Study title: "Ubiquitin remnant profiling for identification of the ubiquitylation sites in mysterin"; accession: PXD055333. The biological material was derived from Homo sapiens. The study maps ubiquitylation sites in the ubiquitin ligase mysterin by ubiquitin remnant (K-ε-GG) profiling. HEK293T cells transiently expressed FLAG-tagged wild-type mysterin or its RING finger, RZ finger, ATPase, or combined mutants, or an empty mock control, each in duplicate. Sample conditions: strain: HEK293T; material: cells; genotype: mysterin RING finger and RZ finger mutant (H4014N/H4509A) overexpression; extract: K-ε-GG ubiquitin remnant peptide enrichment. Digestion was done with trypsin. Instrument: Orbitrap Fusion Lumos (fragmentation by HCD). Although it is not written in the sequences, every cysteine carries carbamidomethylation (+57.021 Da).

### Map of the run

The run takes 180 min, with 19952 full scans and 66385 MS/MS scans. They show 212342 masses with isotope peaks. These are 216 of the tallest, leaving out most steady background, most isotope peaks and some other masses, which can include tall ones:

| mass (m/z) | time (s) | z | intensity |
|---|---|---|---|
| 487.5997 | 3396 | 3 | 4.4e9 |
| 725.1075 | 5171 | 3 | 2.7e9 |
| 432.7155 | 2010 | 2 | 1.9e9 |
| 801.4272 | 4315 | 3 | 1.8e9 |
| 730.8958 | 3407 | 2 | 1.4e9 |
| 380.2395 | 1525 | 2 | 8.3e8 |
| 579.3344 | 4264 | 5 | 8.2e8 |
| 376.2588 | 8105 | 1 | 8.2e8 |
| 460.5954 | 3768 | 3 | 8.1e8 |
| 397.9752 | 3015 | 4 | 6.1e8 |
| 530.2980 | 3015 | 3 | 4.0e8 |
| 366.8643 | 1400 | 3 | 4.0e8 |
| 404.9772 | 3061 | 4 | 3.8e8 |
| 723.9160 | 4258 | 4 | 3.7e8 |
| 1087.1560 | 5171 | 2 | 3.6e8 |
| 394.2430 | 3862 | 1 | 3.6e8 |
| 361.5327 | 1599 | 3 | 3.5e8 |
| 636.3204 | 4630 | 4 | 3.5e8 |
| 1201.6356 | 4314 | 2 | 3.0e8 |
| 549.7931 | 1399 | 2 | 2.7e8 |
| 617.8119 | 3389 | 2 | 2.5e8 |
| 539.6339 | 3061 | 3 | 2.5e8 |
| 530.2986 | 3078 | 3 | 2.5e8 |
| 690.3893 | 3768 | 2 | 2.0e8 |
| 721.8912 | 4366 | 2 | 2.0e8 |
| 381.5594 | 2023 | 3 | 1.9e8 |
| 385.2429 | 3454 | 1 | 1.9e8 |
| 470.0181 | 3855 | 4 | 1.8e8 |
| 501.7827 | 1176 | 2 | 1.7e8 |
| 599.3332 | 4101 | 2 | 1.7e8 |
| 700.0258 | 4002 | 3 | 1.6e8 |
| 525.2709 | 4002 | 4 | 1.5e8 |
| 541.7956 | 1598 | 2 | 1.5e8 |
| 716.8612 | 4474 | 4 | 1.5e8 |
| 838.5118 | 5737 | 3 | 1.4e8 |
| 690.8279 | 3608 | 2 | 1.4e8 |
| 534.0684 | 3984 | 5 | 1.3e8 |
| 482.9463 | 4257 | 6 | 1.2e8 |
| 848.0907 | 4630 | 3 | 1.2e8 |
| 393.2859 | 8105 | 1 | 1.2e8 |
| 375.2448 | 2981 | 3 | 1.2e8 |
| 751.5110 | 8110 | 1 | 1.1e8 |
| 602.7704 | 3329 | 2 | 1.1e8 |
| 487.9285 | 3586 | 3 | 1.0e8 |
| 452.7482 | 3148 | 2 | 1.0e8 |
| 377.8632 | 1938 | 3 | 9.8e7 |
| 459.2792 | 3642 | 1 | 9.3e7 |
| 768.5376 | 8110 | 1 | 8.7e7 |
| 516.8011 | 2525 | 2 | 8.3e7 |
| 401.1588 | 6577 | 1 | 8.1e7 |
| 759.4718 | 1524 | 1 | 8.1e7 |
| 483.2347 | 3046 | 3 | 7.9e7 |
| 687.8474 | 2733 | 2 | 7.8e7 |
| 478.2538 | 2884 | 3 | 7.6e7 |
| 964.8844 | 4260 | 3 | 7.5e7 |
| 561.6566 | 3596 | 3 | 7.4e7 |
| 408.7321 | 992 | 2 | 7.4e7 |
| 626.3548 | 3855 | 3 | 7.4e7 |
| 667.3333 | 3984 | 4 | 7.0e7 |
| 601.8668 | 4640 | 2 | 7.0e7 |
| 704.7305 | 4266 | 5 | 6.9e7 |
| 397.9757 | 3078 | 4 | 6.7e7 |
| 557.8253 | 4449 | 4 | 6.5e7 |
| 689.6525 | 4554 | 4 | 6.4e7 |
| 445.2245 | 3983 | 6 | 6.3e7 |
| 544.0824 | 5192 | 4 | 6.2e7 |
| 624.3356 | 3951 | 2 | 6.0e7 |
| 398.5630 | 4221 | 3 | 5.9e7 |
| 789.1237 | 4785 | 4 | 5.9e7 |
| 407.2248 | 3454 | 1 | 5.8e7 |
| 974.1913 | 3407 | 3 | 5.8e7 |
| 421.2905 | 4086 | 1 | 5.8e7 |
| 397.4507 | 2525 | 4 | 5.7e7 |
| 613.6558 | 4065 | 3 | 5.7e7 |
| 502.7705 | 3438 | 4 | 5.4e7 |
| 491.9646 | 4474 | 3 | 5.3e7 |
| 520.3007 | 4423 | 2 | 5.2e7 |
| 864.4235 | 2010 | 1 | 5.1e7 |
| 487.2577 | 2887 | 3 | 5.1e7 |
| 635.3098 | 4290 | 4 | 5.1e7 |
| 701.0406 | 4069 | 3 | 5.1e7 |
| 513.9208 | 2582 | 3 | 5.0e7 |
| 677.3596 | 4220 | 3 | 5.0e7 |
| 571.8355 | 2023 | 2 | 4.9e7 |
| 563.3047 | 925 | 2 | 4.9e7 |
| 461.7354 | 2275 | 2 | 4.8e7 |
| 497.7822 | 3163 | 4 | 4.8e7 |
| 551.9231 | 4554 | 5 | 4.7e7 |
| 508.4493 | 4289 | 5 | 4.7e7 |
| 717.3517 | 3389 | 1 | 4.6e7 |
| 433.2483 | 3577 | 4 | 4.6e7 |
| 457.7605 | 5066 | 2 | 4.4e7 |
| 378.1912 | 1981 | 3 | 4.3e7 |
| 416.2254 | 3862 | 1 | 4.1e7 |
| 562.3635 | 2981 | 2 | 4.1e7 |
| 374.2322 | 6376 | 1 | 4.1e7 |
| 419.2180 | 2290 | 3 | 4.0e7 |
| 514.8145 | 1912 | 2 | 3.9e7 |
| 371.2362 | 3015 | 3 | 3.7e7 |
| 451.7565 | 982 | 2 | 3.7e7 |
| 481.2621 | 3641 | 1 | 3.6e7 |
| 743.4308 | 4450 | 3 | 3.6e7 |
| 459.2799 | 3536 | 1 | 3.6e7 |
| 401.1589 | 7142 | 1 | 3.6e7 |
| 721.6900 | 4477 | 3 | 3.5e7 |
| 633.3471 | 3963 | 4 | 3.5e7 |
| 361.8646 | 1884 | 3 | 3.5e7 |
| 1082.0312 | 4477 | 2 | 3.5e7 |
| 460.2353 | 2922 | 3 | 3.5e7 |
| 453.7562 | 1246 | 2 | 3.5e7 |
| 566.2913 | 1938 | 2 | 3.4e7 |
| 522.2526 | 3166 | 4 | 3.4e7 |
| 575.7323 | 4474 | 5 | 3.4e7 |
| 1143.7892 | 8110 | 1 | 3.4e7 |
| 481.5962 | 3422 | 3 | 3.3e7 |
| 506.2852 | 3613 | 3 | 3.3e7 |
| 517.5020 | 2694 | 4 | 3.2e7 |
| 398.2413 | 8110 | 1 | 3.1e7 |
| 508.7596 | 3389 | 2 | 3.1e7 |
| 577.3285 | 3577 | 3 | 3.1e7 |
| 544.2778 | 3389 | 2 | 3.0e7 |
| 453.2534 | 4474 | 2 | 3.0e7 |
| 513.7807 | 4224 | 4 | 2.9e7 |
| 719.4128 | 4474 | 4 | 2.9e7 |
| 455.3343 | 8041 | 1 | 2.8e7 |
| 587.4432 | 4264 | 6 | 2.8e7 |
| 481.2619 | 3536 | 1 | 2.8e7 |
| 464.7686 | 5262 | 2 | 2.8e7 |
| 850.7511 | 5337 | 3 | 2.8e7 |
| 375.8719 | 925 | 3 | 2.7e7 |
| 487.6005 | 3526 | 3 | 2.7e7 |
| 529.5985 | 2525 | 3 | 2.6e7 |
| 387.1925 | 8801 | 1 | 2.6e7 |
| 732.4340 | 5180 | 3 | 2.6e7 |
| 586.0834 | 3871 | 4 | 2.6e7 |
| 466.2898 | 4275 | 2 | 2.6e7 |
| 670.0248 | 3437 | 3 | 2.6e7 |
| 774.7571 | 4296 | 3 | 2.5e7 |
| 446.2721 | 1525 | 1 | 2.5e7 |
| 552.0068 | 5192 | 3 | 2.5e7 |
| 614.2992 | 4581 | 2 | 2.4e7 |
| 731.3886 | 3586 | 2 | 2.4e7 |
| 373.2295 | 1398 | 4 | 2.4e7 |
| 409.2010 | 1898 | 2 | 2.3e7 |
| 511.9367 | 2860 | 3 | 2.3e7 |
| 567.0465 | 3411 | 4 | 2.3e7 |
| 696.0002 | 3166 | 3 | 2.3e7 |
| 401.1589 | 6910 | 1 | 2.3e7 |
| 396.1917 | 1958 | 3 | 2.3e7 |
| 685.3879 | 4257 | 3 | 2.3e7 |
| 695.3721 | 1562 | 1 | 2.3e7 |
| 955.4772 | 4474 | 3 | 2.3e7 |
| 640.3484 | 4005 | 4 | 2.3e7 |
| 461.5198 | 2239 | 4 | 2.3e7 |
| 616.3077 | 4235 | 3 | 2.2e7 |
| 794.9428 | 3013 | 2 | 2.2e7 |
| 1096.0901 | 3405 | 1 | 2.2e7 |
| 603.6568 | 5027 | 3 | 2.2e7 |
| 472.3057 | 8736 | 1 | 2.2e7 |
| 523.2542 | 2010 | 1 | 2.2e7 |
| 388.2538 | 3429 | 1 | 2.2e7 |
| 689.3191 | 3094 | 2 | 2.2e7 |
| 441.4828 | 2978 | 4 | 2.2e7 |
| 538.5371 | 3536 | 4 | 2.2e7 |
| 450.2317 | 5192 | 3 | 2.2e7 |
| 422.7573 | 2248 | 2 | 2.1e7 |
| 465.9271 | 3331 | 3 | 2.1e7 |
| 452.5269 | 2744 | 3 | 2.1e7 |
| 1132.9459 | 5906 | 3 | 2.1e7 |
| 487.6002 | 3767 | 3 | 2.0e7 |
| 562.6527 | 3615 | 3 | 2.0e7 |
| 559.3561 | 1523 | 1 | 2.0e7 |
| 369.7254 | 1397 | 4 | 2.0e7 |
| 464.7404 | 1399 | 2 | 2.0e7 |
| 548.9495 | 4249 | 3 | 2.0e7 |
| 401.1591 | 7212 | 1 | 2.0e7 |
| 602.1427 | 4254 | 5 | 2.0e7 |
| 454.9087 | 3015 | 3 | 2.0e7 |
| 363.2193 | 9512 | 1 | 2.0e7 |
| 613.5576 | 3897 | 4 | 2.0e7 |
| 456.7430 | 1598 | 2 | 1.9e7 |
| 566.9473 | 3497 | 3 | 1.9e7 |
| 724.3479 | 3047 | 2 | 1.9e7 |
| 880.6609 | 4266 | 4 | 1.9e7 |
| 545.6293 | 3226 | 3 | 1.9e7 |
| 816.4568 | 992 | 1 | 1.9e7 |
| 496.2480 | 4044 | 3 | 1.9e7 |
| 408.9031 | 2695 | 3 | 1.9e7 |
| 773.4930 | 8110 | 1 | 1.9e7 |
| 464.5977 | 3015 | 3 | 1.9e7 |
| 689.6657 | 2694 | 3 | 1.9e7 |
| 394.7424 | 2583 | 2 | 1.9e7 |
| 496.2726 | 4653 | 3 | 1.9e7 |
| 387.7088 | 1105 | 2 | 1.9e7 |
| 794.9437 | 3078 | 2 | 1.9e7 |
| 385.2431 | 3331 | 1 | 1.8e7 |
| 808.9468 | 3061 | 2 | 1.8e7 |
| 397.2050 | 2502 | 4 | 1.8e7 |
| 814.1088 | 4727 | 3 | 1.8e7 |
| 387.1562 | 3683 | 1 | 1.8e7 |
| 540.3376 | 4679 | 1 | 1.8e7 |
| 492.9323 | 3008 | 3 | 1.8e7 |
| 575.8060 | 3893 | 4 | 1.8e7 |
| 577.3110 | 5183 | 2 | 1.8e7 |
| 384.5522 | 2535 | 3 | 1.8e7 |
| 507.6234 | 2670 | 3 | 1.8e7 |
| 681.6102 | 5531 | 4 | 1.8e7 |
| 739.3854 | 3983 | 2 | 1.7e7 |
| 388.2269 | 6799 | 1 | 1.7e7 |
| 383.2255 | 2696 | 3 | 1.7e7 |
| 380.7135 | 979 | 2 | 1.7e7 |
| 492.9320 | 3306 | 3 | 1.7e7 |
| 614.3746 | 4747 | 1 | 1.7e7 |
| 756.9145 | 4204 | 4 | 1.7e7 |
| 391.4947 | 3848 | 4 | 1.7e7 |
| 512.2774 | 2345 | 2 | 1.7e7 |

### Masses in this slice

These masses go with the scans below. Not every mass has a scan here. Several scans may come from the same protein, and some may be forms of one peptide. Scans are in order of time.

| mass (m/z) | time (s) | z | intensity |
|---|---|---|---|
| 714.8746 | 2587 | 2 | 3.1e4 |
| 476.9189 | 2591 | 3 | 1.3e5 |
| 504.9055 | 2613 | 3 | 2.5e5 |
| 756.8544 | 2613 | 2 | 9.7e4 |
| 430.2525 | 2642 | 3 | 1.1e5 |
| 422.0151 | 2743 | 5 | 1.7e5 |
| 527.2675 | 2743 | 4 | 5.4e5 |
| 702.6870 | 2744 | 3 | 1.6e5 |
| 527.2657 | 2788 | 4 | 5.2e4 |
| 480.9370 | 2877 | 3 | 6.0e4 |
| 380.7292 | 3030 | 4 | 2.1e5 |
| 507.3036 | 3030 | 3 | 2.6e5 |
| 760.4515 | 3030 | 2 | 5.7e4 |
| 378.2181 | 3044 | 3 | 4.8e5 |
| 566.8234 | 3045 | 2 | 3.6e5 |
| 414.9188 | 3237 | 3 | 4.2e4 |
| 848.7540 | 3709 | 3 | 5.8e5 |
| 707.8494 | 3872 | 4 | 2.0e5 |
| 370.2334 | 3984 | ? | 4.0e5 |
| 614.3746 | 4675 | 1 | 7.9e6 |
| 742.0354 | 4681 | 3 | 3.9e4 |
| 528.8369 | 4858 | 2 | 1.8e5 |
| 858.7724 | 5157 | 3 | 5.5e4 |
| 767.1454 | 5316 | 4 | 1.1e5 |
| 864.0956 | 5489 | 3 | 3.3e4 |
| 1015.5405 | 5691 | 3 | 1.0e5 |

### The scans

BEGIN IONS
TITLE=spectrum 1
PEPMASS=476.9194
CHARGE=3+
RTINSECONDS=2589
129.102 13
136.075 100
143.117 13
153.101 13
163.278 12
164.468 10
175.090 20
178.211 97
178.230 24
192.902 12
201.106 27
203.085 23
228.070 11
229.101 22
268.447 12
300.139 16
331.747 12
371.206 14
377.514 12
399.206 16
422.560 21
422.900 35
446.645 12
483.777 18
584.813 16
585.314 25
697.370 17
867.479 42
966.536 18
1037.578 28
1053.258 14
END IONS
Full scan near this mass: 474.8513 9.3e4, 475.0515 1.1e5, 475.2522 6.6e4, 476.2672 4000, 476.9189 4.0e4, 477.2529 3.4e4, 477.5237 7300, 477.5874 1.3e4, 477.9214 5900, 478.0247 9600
Top hit: YPMAVGLNK[GG]GHK (confidence 85%)
From: Large ribosomal subunit protein eL36 (RPL36, Q9Y3U8)
Identified fragments: 129.102: y(1)-H2O | 136.075: imm(Y) | 399.206: internal-PMAV | 422.560: y(11) 3+ | 483.777: y(8) 2+ | 584.813: y(10) 2+ | 697.370: y(5) | 867.479: y(7) | 966.536: y(8) | 1037.578: y(9)

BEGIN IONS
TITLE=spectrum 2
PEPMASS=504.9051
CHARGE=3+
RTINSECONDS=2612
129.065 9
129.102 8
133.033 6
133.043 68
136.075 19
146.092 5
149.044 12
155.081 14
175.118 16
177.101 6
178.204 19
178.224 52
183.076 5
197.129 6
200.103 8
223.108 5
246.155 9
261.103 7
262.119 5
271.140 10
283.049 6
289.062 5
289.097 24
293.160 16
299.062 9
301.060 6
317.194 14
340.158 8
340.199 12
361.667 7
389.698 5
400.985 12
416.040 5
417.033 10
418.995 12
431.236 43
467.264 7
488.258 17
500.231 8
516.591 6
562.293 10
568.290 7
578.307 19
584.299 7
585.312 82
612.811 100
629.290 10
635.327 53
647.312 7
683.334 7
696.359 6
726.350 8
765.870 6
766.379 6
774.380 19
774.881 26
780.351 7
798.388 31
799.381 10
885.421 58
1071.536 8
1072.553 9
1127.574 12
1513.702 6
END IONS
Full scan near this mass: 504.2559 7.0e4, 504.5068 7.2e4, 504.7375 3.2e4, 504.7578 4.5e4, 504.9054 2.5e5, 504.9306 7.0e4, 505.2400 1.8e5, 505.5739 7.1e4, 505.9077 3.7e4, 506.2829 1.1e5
Top hit: GACPK[GG]SYGFNAAR (confidence 99%)
From: DNA mismatch repair protein Msh6 (MSH6, P52701)
Identified fragments: 129.065: b(2) | 133.043: imm(C(cam)) | 136.075: imm(Y) | 175.118: y(1) | 246.155: y(2) | 261.103: a(3) | 262.119: internal-FN | 289.097: b(3) | 317.194: y(3) | 340.199: internal-PK[GG] | 431.236: y(4) | 500.231: internal-CPK[GG] | 578.307: y(5) | 612.811: y(10) 2+ | 635.327: y(6) | 647.312: internal-PK[GG]SYG | 798.388: y(7) | 885.421: y(8) | 1127.574: y(9)

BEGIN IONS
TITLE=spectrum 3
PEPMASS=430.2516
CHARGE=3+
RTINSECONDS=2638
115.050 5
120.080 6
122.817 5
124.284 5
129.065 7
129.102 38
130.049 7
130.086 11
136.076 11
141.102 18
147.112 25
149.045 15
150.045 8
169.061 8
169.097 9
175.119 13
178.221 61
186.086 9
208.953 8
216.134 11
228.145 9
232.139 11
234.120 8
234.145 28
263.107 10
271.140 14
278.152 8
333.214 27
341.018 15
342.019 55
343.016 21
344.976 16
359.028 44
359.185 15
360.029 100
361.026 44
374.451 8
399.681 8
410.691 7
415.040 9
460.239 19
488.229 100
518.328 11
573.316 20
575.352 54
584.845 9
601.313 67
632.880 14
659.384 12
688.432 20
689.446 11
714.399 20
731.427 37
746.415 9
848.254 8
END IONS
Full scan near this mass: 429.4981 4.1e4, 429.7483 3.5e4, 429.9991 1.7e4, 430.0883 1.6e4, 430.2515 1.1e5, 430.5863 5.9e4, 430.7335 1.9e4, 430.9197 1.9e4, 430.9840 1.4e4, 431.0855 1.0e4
Top hit: RAMELLK[GG]VSK (confidence 99%)
From: Large ribosomal subunit protein eL36 (RPL36, Q9Y3U8)
Identified fragments: 129.102: y(1)-H2O | 130.086: y(1)-NH3 | 147.112: y(1) | 216.134: y(2)-H2O | 228.145: b(2) | 234.145: y(2) | 333.214: y(3) | 359.185: b(3) | 488.229: b(4) | 573.316: a(5) | 575.352: y(4) | 601.313: b(5) | 688.432: y(5) | 714.399: b(6)

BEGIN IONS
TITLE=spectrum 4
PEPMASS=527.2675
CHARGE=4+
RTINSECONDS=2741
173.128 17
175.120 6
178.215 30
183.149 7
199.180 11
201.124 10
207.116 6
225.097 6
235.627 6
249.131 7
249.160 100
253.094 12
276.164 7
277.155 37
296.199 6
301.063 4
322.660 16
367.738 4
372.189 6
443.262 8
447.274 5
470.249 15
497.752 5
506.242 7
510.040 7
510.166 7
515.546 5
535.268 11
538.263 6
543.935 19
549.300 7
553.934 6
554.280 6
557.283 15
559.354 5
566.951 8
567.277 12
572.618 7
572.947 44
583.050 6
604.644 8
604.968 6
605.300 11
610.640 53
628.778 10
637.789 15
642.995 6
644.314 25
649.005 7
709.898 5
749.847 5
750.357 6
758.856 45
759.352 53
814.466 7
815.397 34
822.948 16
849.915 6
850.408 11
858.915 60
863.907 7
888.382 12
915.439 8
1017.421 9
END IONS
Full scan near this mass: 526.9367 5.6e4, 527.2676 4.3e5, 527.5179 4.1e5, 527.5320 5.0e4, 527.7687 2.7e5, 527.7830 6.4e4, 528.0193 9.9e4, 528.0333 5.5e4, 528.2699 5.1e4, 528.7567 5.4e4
Top hit: YLLSLK[GG]EKEEDSSGHTR (confidence 98%)
From: DNA mismatch repair protein Msh6 (MSH6, P52701)
Identified fragments: 173.128: internal-LS-CO | 175.120: y(1) | 201.124: internal-LS | 207.116: y(3) 2+ | 235.627: y(4) 2+ | 249.160: a(2) | 276.164: y(2) | 277.155: b(2) | 322.660: y(6) 2+ | 372.189: internal-K[GG]E | 443.262: internal-SLK[GG] | 470.249: y(4) | 506.242: y(12) 3+ | 543.935: y(13) 3+ | 557.283: y(5) | 572.947: y(14) 3+ | 610.640: y(15) 3+ | 628.778: y(11)-H2O 2+ | 637.789: y(11) 2+ | 644.314: y(6) | 749.847: y(12)-H2O 2+ | 758.856: y(12) 2+ | 759.352: y(7) | 815.397: y(13) 2+ | 849.915: y(14)-H2O 2+ | 850.408: y(14)-NH3 2+ | 858.915: y(14) 2+ | 888.382: y(8) | 1017.421: y(9)

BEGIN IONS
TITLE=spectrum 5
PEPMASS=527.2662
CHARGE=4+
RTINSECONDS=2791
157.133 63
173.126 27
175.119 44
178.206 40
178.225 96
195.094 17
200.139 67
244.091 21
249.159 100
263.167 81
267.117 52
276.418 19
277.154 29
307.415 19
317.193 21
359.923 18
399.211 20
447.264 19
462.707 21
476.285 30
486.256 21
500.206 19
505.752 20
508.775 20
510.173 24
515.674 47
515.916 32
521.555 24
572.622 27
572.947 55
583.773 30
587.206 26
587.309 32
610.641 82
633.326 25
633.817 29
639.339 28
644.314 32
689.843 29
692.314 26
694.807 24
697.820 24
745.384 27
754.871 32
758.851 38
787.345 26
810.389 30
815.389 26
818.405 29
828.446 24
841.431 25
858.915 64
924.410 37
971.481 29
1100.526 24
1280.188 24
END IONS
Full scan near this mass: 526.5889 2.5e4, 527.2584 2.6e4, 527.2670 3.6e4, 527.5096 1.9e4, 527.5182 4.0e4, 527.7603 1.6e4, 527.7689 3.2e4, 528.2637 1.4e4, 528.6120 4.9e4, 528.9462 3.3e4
The same precursor as scan 4. A modification may sit on another residue here, which would move the fragments between the two sites. Recurring here: scan 4's b(2), y(1), y(6), y(12) 2+, y(13) 2+, y(14) 2+, y(14) 3+ and y(15) 3+.
Top hit: YLLSLKEK[GG]EEDSSGHTR (confidence 60%); YLLSLK[GG]EKEEDSSGHTR (confidence 30%)
Positional isomers that this scan does not fully resolve.
From: DNA mismatch repair protein Msh6 (MSH6, P52701)
Identified fragments (best match): 175.119: y(1) | 249.159: a(2) | 277.154: b(2) | 500.206: y(9)-H2O 2+ | 572.947: y(14) 3+ | 610.641: y(15) 3+ | 644.314: y(6) | 694.807: y(11) 2+ | 758.851: y(12) 2+ | 810.389: b(13)-NH3 2+ | 815.389: y(13) 2+ | 858.915: y(14) 2+

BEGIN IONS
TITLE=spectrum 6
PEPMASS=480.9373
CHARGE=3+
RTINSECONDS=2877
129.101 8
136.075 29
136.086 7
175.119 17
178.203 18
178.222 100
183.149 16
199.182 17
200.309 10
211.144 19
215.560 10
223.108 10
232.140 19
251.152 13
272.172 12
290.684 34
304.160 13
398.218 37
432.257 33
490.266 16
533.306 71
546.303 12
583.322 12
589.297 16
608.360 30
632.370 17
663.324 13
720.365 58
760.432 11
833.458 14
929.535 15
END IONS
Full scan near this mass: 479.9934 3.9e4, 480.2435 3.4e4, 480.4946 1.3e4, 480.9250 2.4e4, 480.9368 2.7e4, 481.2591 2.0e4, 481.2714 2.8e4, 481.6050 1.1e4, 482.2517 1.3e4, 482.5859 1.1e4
Top hit: FLHPLLSSK[GG]ER (confidence 99%)
From: Receptor expression-enhancing protein 3 (REEP3, Q6NUK4)
Identified fragments: 175.119: y(1) | 304.160: y(2) | 398.218: b(3) | 546.303: y(3) | 608.360: b(5) | 720.365: y(5) | 833.458: y(6)

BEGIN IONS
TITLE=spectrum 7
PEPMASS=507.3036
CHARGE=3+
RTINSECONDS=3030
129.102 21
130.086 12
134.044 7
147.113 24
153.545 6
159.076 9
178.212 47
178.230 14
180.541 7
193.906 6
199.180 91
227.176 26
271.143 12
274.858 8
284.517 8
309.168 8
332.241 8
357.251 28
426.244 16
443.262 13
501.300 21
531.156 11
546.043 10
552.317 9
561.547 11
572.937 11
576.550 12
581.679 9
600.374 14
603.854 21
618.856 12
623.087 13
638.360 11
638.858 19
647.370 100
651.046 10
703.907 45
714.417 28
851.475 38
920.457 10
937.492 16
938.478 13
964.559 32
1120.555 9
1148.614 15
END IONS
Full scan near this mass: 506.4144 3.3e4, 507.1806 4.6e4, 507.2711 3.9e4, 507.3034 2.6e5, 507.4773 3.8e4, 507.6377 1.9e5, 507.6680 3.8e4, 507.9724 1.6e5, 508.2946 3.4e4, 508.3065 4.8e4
Top hit: LLSK[GG]IHNVGSPLK (confidence 99%)
From: DNA mismatch repair protein Msh6 (MSH6, P52701)
Identified fragments: 129.102: y(1)-H2O | 130.086: y(1)-NH3 | 147.113: y(1) | 199.180: a(2) | 227.176: b(2) | 271.143: internal-NVG | 357.251: y(3) | 426.244: y(8) 2+ | 443.262: internal-LSK[GG] | 501.300: y(5) | 600.374: y(6) | 603.854: y(10) 2+ | 638.360: y(11)-H2O 2+ | 638.858: y(11)-NH3 2+ | 647.370: y(11) 2+ | 703.907: y(12) 2+ | 714.417: y(7) | 851.475: y(8) | 964.559: y(9)

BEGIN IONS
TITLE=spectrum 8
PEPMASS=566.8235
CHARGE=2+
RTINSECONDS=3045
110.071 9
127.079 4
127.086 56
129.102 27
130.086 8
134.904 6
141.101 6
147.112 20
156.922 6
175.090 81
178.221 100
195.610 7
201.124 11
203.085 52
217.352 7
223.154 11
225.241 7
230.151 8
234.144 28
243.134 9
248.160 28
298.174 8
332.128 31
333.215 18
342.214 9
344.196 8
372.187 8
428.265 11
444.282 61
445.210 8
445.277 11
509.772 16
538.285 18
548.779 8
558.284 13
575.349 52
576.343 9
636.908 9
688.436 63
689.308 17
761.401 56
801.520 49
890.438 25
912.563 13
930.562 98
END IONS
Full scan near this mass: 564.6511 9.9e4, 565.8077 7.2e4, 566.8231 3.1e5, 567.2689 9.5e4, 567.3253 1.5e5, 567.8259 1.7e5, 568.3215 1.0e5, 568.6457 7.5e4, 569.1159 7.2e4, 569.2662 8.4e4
Compared with scan 3, this peptide measures about 156.10 Da lighter. The peaks in common include that scan's y(1), y(2), y(3), y(4) and y(5). Moved by the same mass: scan 3's b(3) to 203.085 (b(2) here), b(4) to 332.128 (b(3) here), b(5) to 445.210 (b(4) here).
Top hit: AMELLK[GG]VSK (confidence 99%)
From: Large ribosomal subunit protein eL36 (RPL36, Q9Y3U8)
Identified fragments: 129.102: y(1)-H2O | 130.086: y(1)-NH3 | 147.112: y(1) | 175.090: a(2) | 203.085: b(2) | 234.144: y(2) | 243.134: internal-EL | 332.128: b(3) | 333.215: y(3) | 342.214: internal-K[GG]V | 445.210: b(4) | 575.349: y(4) | 688.436: y(5) | 801.520: y(6) | 930.562: y(7)

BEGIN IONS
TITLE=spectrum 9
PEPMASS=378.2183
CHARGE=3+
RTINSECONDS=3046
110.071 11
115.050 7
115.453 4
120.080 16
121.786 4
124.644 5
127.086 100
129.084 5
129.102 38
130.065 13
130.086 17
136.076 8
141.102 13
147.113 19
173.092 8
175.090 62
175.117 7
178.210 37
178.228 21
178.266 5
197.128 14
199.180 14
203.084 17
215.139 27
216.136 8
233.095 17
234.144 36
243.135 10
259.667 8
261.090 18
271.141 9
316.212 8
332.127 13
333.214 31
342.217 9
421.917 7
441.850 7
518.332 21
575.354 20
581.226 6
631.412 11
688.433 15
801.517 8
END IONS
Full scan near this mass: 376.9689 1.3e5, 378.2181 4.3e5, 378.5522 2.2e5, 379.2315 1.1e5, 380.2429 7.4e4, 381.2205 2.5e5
Same neutral mass as scan 8, at another charge and at about the same time. The peaks in common include scan 8's b(2), b(3), y(1), y(2), y(3), y(4), y(5) and y(6).
Top hit: AMELLK[GG]VSK (confidence 99%)
From: Large ribosomal subunit protein eL36 (RPL36, Q9Y3U8)
Identified fragments: 129.102: y(1)-H2O | 130.086: y(1)-NH3 | 147.113: y(1) | 175.090: a(2) | 203.084: b(2) | 216.136: y(2)-H2O | 234.144: y(2) | 332.127: b(3) | 333.214: y(3) | 575.354: y(4) | 688.433: y(5) | 801.517: y(6)

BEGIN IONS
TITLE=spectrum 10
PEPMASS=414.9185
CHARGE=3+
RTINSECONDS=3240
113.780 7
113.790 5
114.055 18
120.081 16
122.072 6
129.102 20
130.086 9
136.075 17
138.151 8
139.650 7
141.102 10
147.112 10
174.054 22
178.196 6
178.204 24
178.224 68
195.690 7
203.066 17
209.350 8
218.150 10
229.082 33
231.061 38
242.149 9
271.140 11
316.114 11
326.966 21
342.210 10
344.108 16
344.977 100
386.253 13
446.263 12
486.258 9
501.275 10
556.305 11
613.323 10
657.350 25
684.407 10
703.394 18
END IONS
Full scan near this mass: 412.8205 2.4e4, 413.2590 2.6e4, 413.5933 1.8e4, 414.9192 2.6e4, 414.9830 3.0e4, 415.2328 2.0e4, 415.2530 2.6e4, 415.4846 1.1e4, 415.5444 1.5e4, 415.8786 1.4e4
Top hit: VK[GG]VVSGIDLAK (confidence 90%)
From: E3 ubiquitin-protein ligase NEDD4-like (NEDD4L, Q96PU5)
Identified fragments: 129.102: y(1)-H2O | 130.086: y(1)-NH3 | 147.112: y(1) | 218.150: y(2) | 342.210: b(2) | 446.263: y(4) | 684.407: b(6) | 703.394: y(7)

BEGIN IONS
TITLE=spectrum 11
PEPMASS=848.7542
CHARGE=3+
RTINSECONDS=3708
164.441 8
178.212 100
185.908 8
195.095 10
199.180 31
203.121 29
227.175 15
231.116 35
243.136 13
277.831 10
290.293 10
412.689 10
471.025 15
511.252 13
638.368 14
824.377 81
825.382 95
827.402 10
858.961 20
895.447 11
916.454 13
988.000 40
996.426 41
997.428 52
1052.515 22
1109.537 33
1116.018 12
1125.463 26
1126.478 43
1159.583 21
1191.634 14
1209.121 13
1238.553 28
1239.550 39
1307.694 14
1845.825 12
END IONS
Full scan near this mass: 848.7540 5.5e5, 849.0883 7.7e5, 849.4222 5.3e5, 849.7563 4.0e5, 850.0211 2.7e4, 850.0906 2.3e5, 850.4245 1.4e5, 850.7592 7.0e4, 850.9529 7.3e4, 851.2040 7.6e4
Top hit: IITK[GG]GTQTYSVLEGDPSENYSK (confidence 90%)
From: DNA mismatch repair protein Msh6 (MSH6, P52701)
Identified fragments: 199.180: a(2) | 227.175: b(2) | 412.689: y(7) 2+ | 511.252: y(4) | 824.377: y(7) | 996.426: y(9) | 1125.463: y(10) | 1238.553: y(11) | 1239.550: y(11) iso1

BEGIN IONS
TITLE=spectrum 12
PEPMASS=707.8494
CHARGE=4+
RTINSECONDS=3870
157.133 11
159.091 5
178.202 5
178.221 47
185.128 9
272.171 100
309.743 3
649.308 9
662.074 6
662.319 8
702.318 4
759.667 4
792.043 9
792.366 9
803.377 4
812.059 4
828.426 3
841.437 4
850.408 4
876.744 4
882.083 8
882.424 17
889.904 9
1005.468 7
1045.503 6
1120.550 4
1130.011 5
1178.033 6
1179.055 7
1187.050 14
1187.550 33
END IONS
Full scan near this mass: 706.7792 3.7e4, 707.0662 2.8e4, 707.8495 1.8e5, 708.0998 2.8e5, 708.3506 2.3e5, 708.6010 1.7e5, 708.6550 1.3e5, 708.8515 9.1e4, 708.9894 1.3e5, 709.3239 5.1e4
Top hit: IAPN[Deamidated]GRPFFIDHNTK[GG]TTTWEDPR (confidence 50%); IAPNGRPFFIDHN[Deamidated]TK[GG]TTTWEDPR (confidence 10%)
From: E3 ubiquitin-protein ligase NEDD4-like (NEDD4L, Q96PU5), if the peptide is right
Identified fragments (best match): 157.133: a(2) | 159.091: imm(W) | 185.128: b(2) | 272.171: y(2) | 702.318: y(5) | 803.377: y(6) | 882.083: y(21) 3+ | 882.424: y(21) 3+ iso1 | 1005.468: y(8) | 1179.055: y(18)-H2O 2+

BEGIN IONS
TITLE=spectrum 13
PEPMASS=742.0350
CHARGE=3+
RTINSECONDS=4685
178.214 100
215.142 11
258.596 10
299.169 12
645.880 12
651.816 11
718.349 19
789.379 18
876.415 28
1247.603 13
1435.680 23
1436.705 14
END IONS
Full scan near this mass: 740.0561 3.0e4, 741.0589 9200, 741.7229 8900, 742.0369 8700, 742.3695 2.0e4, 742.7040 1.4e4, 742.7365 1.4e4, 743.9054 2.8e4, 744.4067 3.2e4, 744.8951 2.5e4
Top hit: EIFTNLAPFSEVSADGEK[GG]R (confidence 60%)
From: DENN domain-containing protein 10 (DENND10, Q8TCE6) (or a close relative), if the peptide is right
Identified fragments: 215.142: a(2) | 299.169: internal-NLA | 718.349: y(5) | 789.379: y(6) | 876.415: y(7) | 1435.680: y(12)

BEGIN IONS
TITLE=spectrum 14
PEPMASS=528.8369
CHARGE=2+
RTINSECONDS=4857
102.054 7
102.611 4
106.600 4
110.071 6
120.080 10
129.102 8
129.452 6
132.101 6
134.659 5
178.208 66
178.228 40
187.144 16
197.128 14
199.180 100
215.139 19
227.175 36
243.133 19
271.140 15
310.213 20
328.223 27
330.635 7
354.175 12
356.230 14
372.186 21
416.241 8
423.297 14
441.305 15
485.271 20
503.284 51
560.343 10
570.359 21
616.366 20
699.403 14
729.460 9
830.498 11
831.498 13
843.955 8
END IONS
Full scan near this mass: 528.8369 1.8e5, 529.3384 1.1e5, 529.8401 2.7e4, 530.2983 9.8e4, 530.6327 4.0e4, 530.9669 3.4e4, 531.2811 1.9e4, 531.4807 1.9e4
Top hit: LLTLIK[GG]EL (confidence 99%)
From: DNA mismatch repair protein Msh6 (MSH6, P52701)
Identified fragments: 102.054: imm(E) | 132.101: y(1) | 187.144: internal-LT-CO | 197.128: internal-LT-H2O | 199.180: a(2) | 215.139: internal-LT | 227.175: b(2) | 243.133: y(2)-H2O | 310.213: b(3)-H2O | 328.223: b(3) | 354.175: internal-K[GG]E-H2O | 356.230: internal-IK[GG] | 372.186: internal-K[GG]E | 423.297: b(4)-H2O | 441.305: b(4) | 485.271: y(3)-H2O | 503.284: y(3) | 570.359: internal-TLIK[GG] | 616.366: y(4) | 729.460: y(5) | 830.498: y(6)

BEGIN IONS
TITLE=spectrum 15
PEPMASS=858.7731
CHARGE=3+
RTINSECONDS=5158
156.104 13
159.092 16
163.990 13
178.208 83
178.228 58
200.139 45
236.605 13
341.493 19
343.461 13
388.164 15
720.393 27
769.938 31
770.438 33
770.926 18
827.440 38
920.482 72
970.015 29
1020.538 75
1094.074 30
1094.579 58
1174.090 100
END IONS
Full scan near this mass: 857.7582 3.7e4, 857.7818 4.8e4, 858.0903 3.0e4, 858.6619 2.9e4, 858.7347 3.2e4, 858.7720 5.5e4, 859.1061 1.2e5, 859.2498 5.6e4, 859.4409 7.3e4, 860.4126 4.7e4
Top hit: NICFTVWDVGGQDK[GG]IRPLWR (confidence 90%)
From: ADP-ribosylation factor 5 (ARF5, P84085)
Identified fragments: 159.092: imm(W) | 200.139: a(2) | 388.164: b(3) | 720.393: y(11) 2+ | 827.440: y(13) 2+ | 920.482: y(14) 2+ | 970.015: y(15) 2+ | 1020.538: y(16) 2+ | 1094.074: y(17) 2+ | 1094.579: y(17) 2+ iso1 | 1174.090: y(18) 2+

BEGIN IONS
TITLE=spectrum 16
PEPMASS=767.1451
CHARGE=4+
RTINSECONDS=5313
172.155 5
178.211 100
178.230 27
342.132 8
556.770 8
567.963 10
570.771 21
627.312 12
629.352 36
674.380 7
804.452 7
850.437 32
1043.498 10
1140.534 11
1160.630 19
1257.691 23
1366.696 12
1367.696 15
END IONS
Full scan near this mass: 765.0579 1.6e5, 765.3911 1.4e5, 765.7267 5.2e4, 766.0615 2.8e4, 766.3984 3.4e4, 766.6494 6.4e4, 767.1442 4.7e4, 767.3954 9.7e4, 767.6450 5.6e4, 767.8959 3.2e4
Top hit: GGDGPMCRPVILLPEDTPPFLELK[GG]GSR (confidence 60%)
From: DNA mismatch repair protein Msh6 (MSH6, P52701), if the peptide is right
Identified fragments: 342.132: internal-PED | 570.771: b(11) 2+ | 627.312: b(12) 2+ | 629.352: y(10) 2+ | 850.437: y(14) 2+ | 1140.534: b(11) | 1160.630: y(9) | 1257.691: y(10) | 1366.696: b(13) | 1367.696: b(13) iso1

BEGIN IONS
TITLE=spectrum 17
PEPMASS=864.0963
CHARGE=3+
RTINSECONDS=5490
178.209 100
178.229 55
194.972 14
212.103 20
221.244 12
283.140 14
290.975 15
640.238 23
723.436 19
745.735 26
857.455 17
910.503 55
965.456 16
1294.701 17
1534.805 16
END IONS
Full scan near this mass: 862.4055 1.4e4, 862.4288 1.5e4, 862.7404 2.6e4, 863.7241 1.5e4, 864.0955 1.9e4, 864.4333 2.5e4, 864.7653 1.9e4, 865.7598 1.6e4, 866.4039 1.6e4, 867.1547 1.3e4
Top hit: [Gln->pyro-Glu]-QDMPNAMPVSELTDK[GG]LGLQHLR (confidence 60%)
From: ADP-ribosylation factor 5 (ARF5, P84085), if the peptide is right
Identified fragments: 283.140: internal-PNA | 640.238: b(6) | 723.436: y(6) | 910.503: y(15) 2+ | 1294.701: y(10)

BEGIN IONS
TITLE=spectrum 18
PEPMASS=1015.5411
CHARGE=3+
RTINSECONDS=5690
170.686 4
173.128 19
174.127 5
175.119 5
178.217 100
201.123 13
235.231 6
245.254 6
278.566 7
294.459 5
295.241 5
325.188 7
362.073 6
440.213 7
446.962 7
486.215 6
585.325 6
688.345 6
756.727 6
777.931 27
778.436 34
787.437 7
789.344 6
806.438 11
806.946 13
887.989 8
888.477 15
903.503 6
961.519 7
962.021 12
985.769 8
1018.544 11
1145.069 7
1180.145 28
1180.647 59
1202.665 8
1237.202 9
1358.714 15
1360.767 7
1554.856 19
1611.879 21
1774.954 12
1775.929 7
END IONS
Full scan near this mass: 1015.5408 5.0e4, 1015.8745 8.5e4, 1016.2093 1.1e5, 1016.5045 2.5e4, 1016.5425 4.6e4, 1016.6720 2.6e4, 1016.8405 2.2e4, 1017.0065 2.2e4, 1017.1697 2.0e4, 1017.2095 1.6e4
Top hit: SLEGADLPNLLFYGPPGTGK[GG]TSTILAAAR (confidence 90%)
From: Replication factor C subunit 4 (RFC4, P35249)
Identified fragments: 173.128: a(2) | 175.119: y(1) | 201.123: b(2) | 325.188: internal-LPN | 440.213: b(5)-H2O | 777.931: y(15) 2+ | 778.436: y(15) 2+ iso1 | 806.438: y(16) 2+ | 806.946: y(16) 2+ iso1 | 887.989: y(17) 2+ | 961.519: y(18) 2+ | 962.021: y(18) 2+ iso1 | 1180.145: y(22) 2+ | 1180.647: y(22) 2+ iso1 | 1202.665: y(11) | 1360.767: y(13) | 1554.856: y(15) | 1611.879: y(16) | 1774.954: y(17)

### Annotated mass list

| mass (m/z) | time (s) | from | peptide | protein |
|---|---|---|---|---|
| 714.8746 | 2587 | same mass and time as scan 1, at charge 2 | YPMAVGLNK[GG]GHK | RPL36 |
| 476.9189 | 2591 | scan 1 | YPMAVGLNK[GG]GHK | RPL36 |
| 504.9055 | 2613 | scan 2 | GACPK[GG]SYGFNAAR | MSH6 |
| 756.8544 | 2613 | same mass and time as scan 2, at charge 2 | GACPK[GG]SYGFNAAR | MSH6 |
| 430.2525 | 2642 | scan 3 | RAMELLK[GG]VSK | RPL36 |
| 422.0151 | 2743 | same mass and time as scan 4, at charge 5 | YLLSLK[GG]EKEEDSSGHTR | MSH6 |
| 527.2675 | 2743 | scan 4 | YLLSLK[GG]EKEEDSSGHTR | MSH6 |
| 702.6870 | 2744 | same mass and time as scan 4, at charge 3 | YLLSLK[GG]EKEEDSSGHTR | MSH6 |
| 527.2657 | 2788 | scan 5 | YLLSLKEK[GG]EEDSSGHTR (site uncertain) | MSH6 |
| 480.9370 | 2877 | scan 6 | FLHPLLSSK[GG]ER | REEP3 |
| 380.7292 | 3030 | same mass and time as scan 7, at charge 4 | LLSK[GG]IHNVGSPLK | MSH6 |
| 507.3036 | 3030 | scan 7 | LLSK[GG]IHNVGSPLK | MSH6 |
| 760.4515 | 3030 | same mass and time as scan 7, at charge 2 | LLSK[GG]IHNVGSPLK | MSH6 |
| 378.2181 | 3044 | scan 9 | AMELLK[GG]VSK | RPL36 |
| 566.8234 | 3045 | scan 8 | AMELLK[GG]VSK | RPL36 |
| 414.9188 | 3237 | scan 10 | VK[GG]VVSGIDLAK | NEDD4L |
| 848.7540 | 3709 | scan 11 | IITK[GG]GTQTYSVLEGDPSENYSK | MSH6 |
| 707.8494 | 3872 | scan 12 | IAPN[Deamidated]GRPFFIDHNTK[GG]TTTWEDPR (only a guess) | NEDD4L, if the peptide is right |
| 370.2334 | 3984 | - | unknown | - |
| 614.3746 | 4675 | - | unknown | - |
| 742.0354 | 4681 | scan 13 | EIFTNLAPFSEVSADGEK[GG]R (uncertain) | DENND10 (or a close relative), if the peptide is right |
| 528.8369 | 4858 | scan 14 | LLTLIK[GG]EL | MSH6 |
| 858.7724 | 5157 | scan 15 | NICFTVWDVGGQDK[GG]IRPLWR | ARF5 |
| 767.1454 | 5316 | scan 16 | GGDGPMCRPVILLPEDTPPFLELK[GG]GSR (uncertain) | MSH6, if the peptide is right |
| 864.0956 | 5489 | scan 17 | [Gln->pyro-Glu]-QDMPNAMPVSELTDK[GG]LGLQHLR (uncertain) | ARF5, if the peptide is right |
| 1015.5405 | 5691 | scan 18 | SLEGADLPNLLFYGPPGTGK[GG]TSTILAAAR | RFC4 |

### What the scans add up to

- Scans 1, 3, 8 and 9: 3 peptides of Large ribosomal subunit protein eL36 (RPL36, Q9Y3U8). These scans cover residues 5-16 and 56-65 of its 105 residues.
- Scans 2, 4, 5, 7, 11 and 14: 5 peptides of DNA mismatch repair protein Msh6 (MSH6, P52701). These scans cover residues 516-554, 821-833, 1292-1304 and 1353-1360 of its 1360 residues. Scan 16 may belong here too.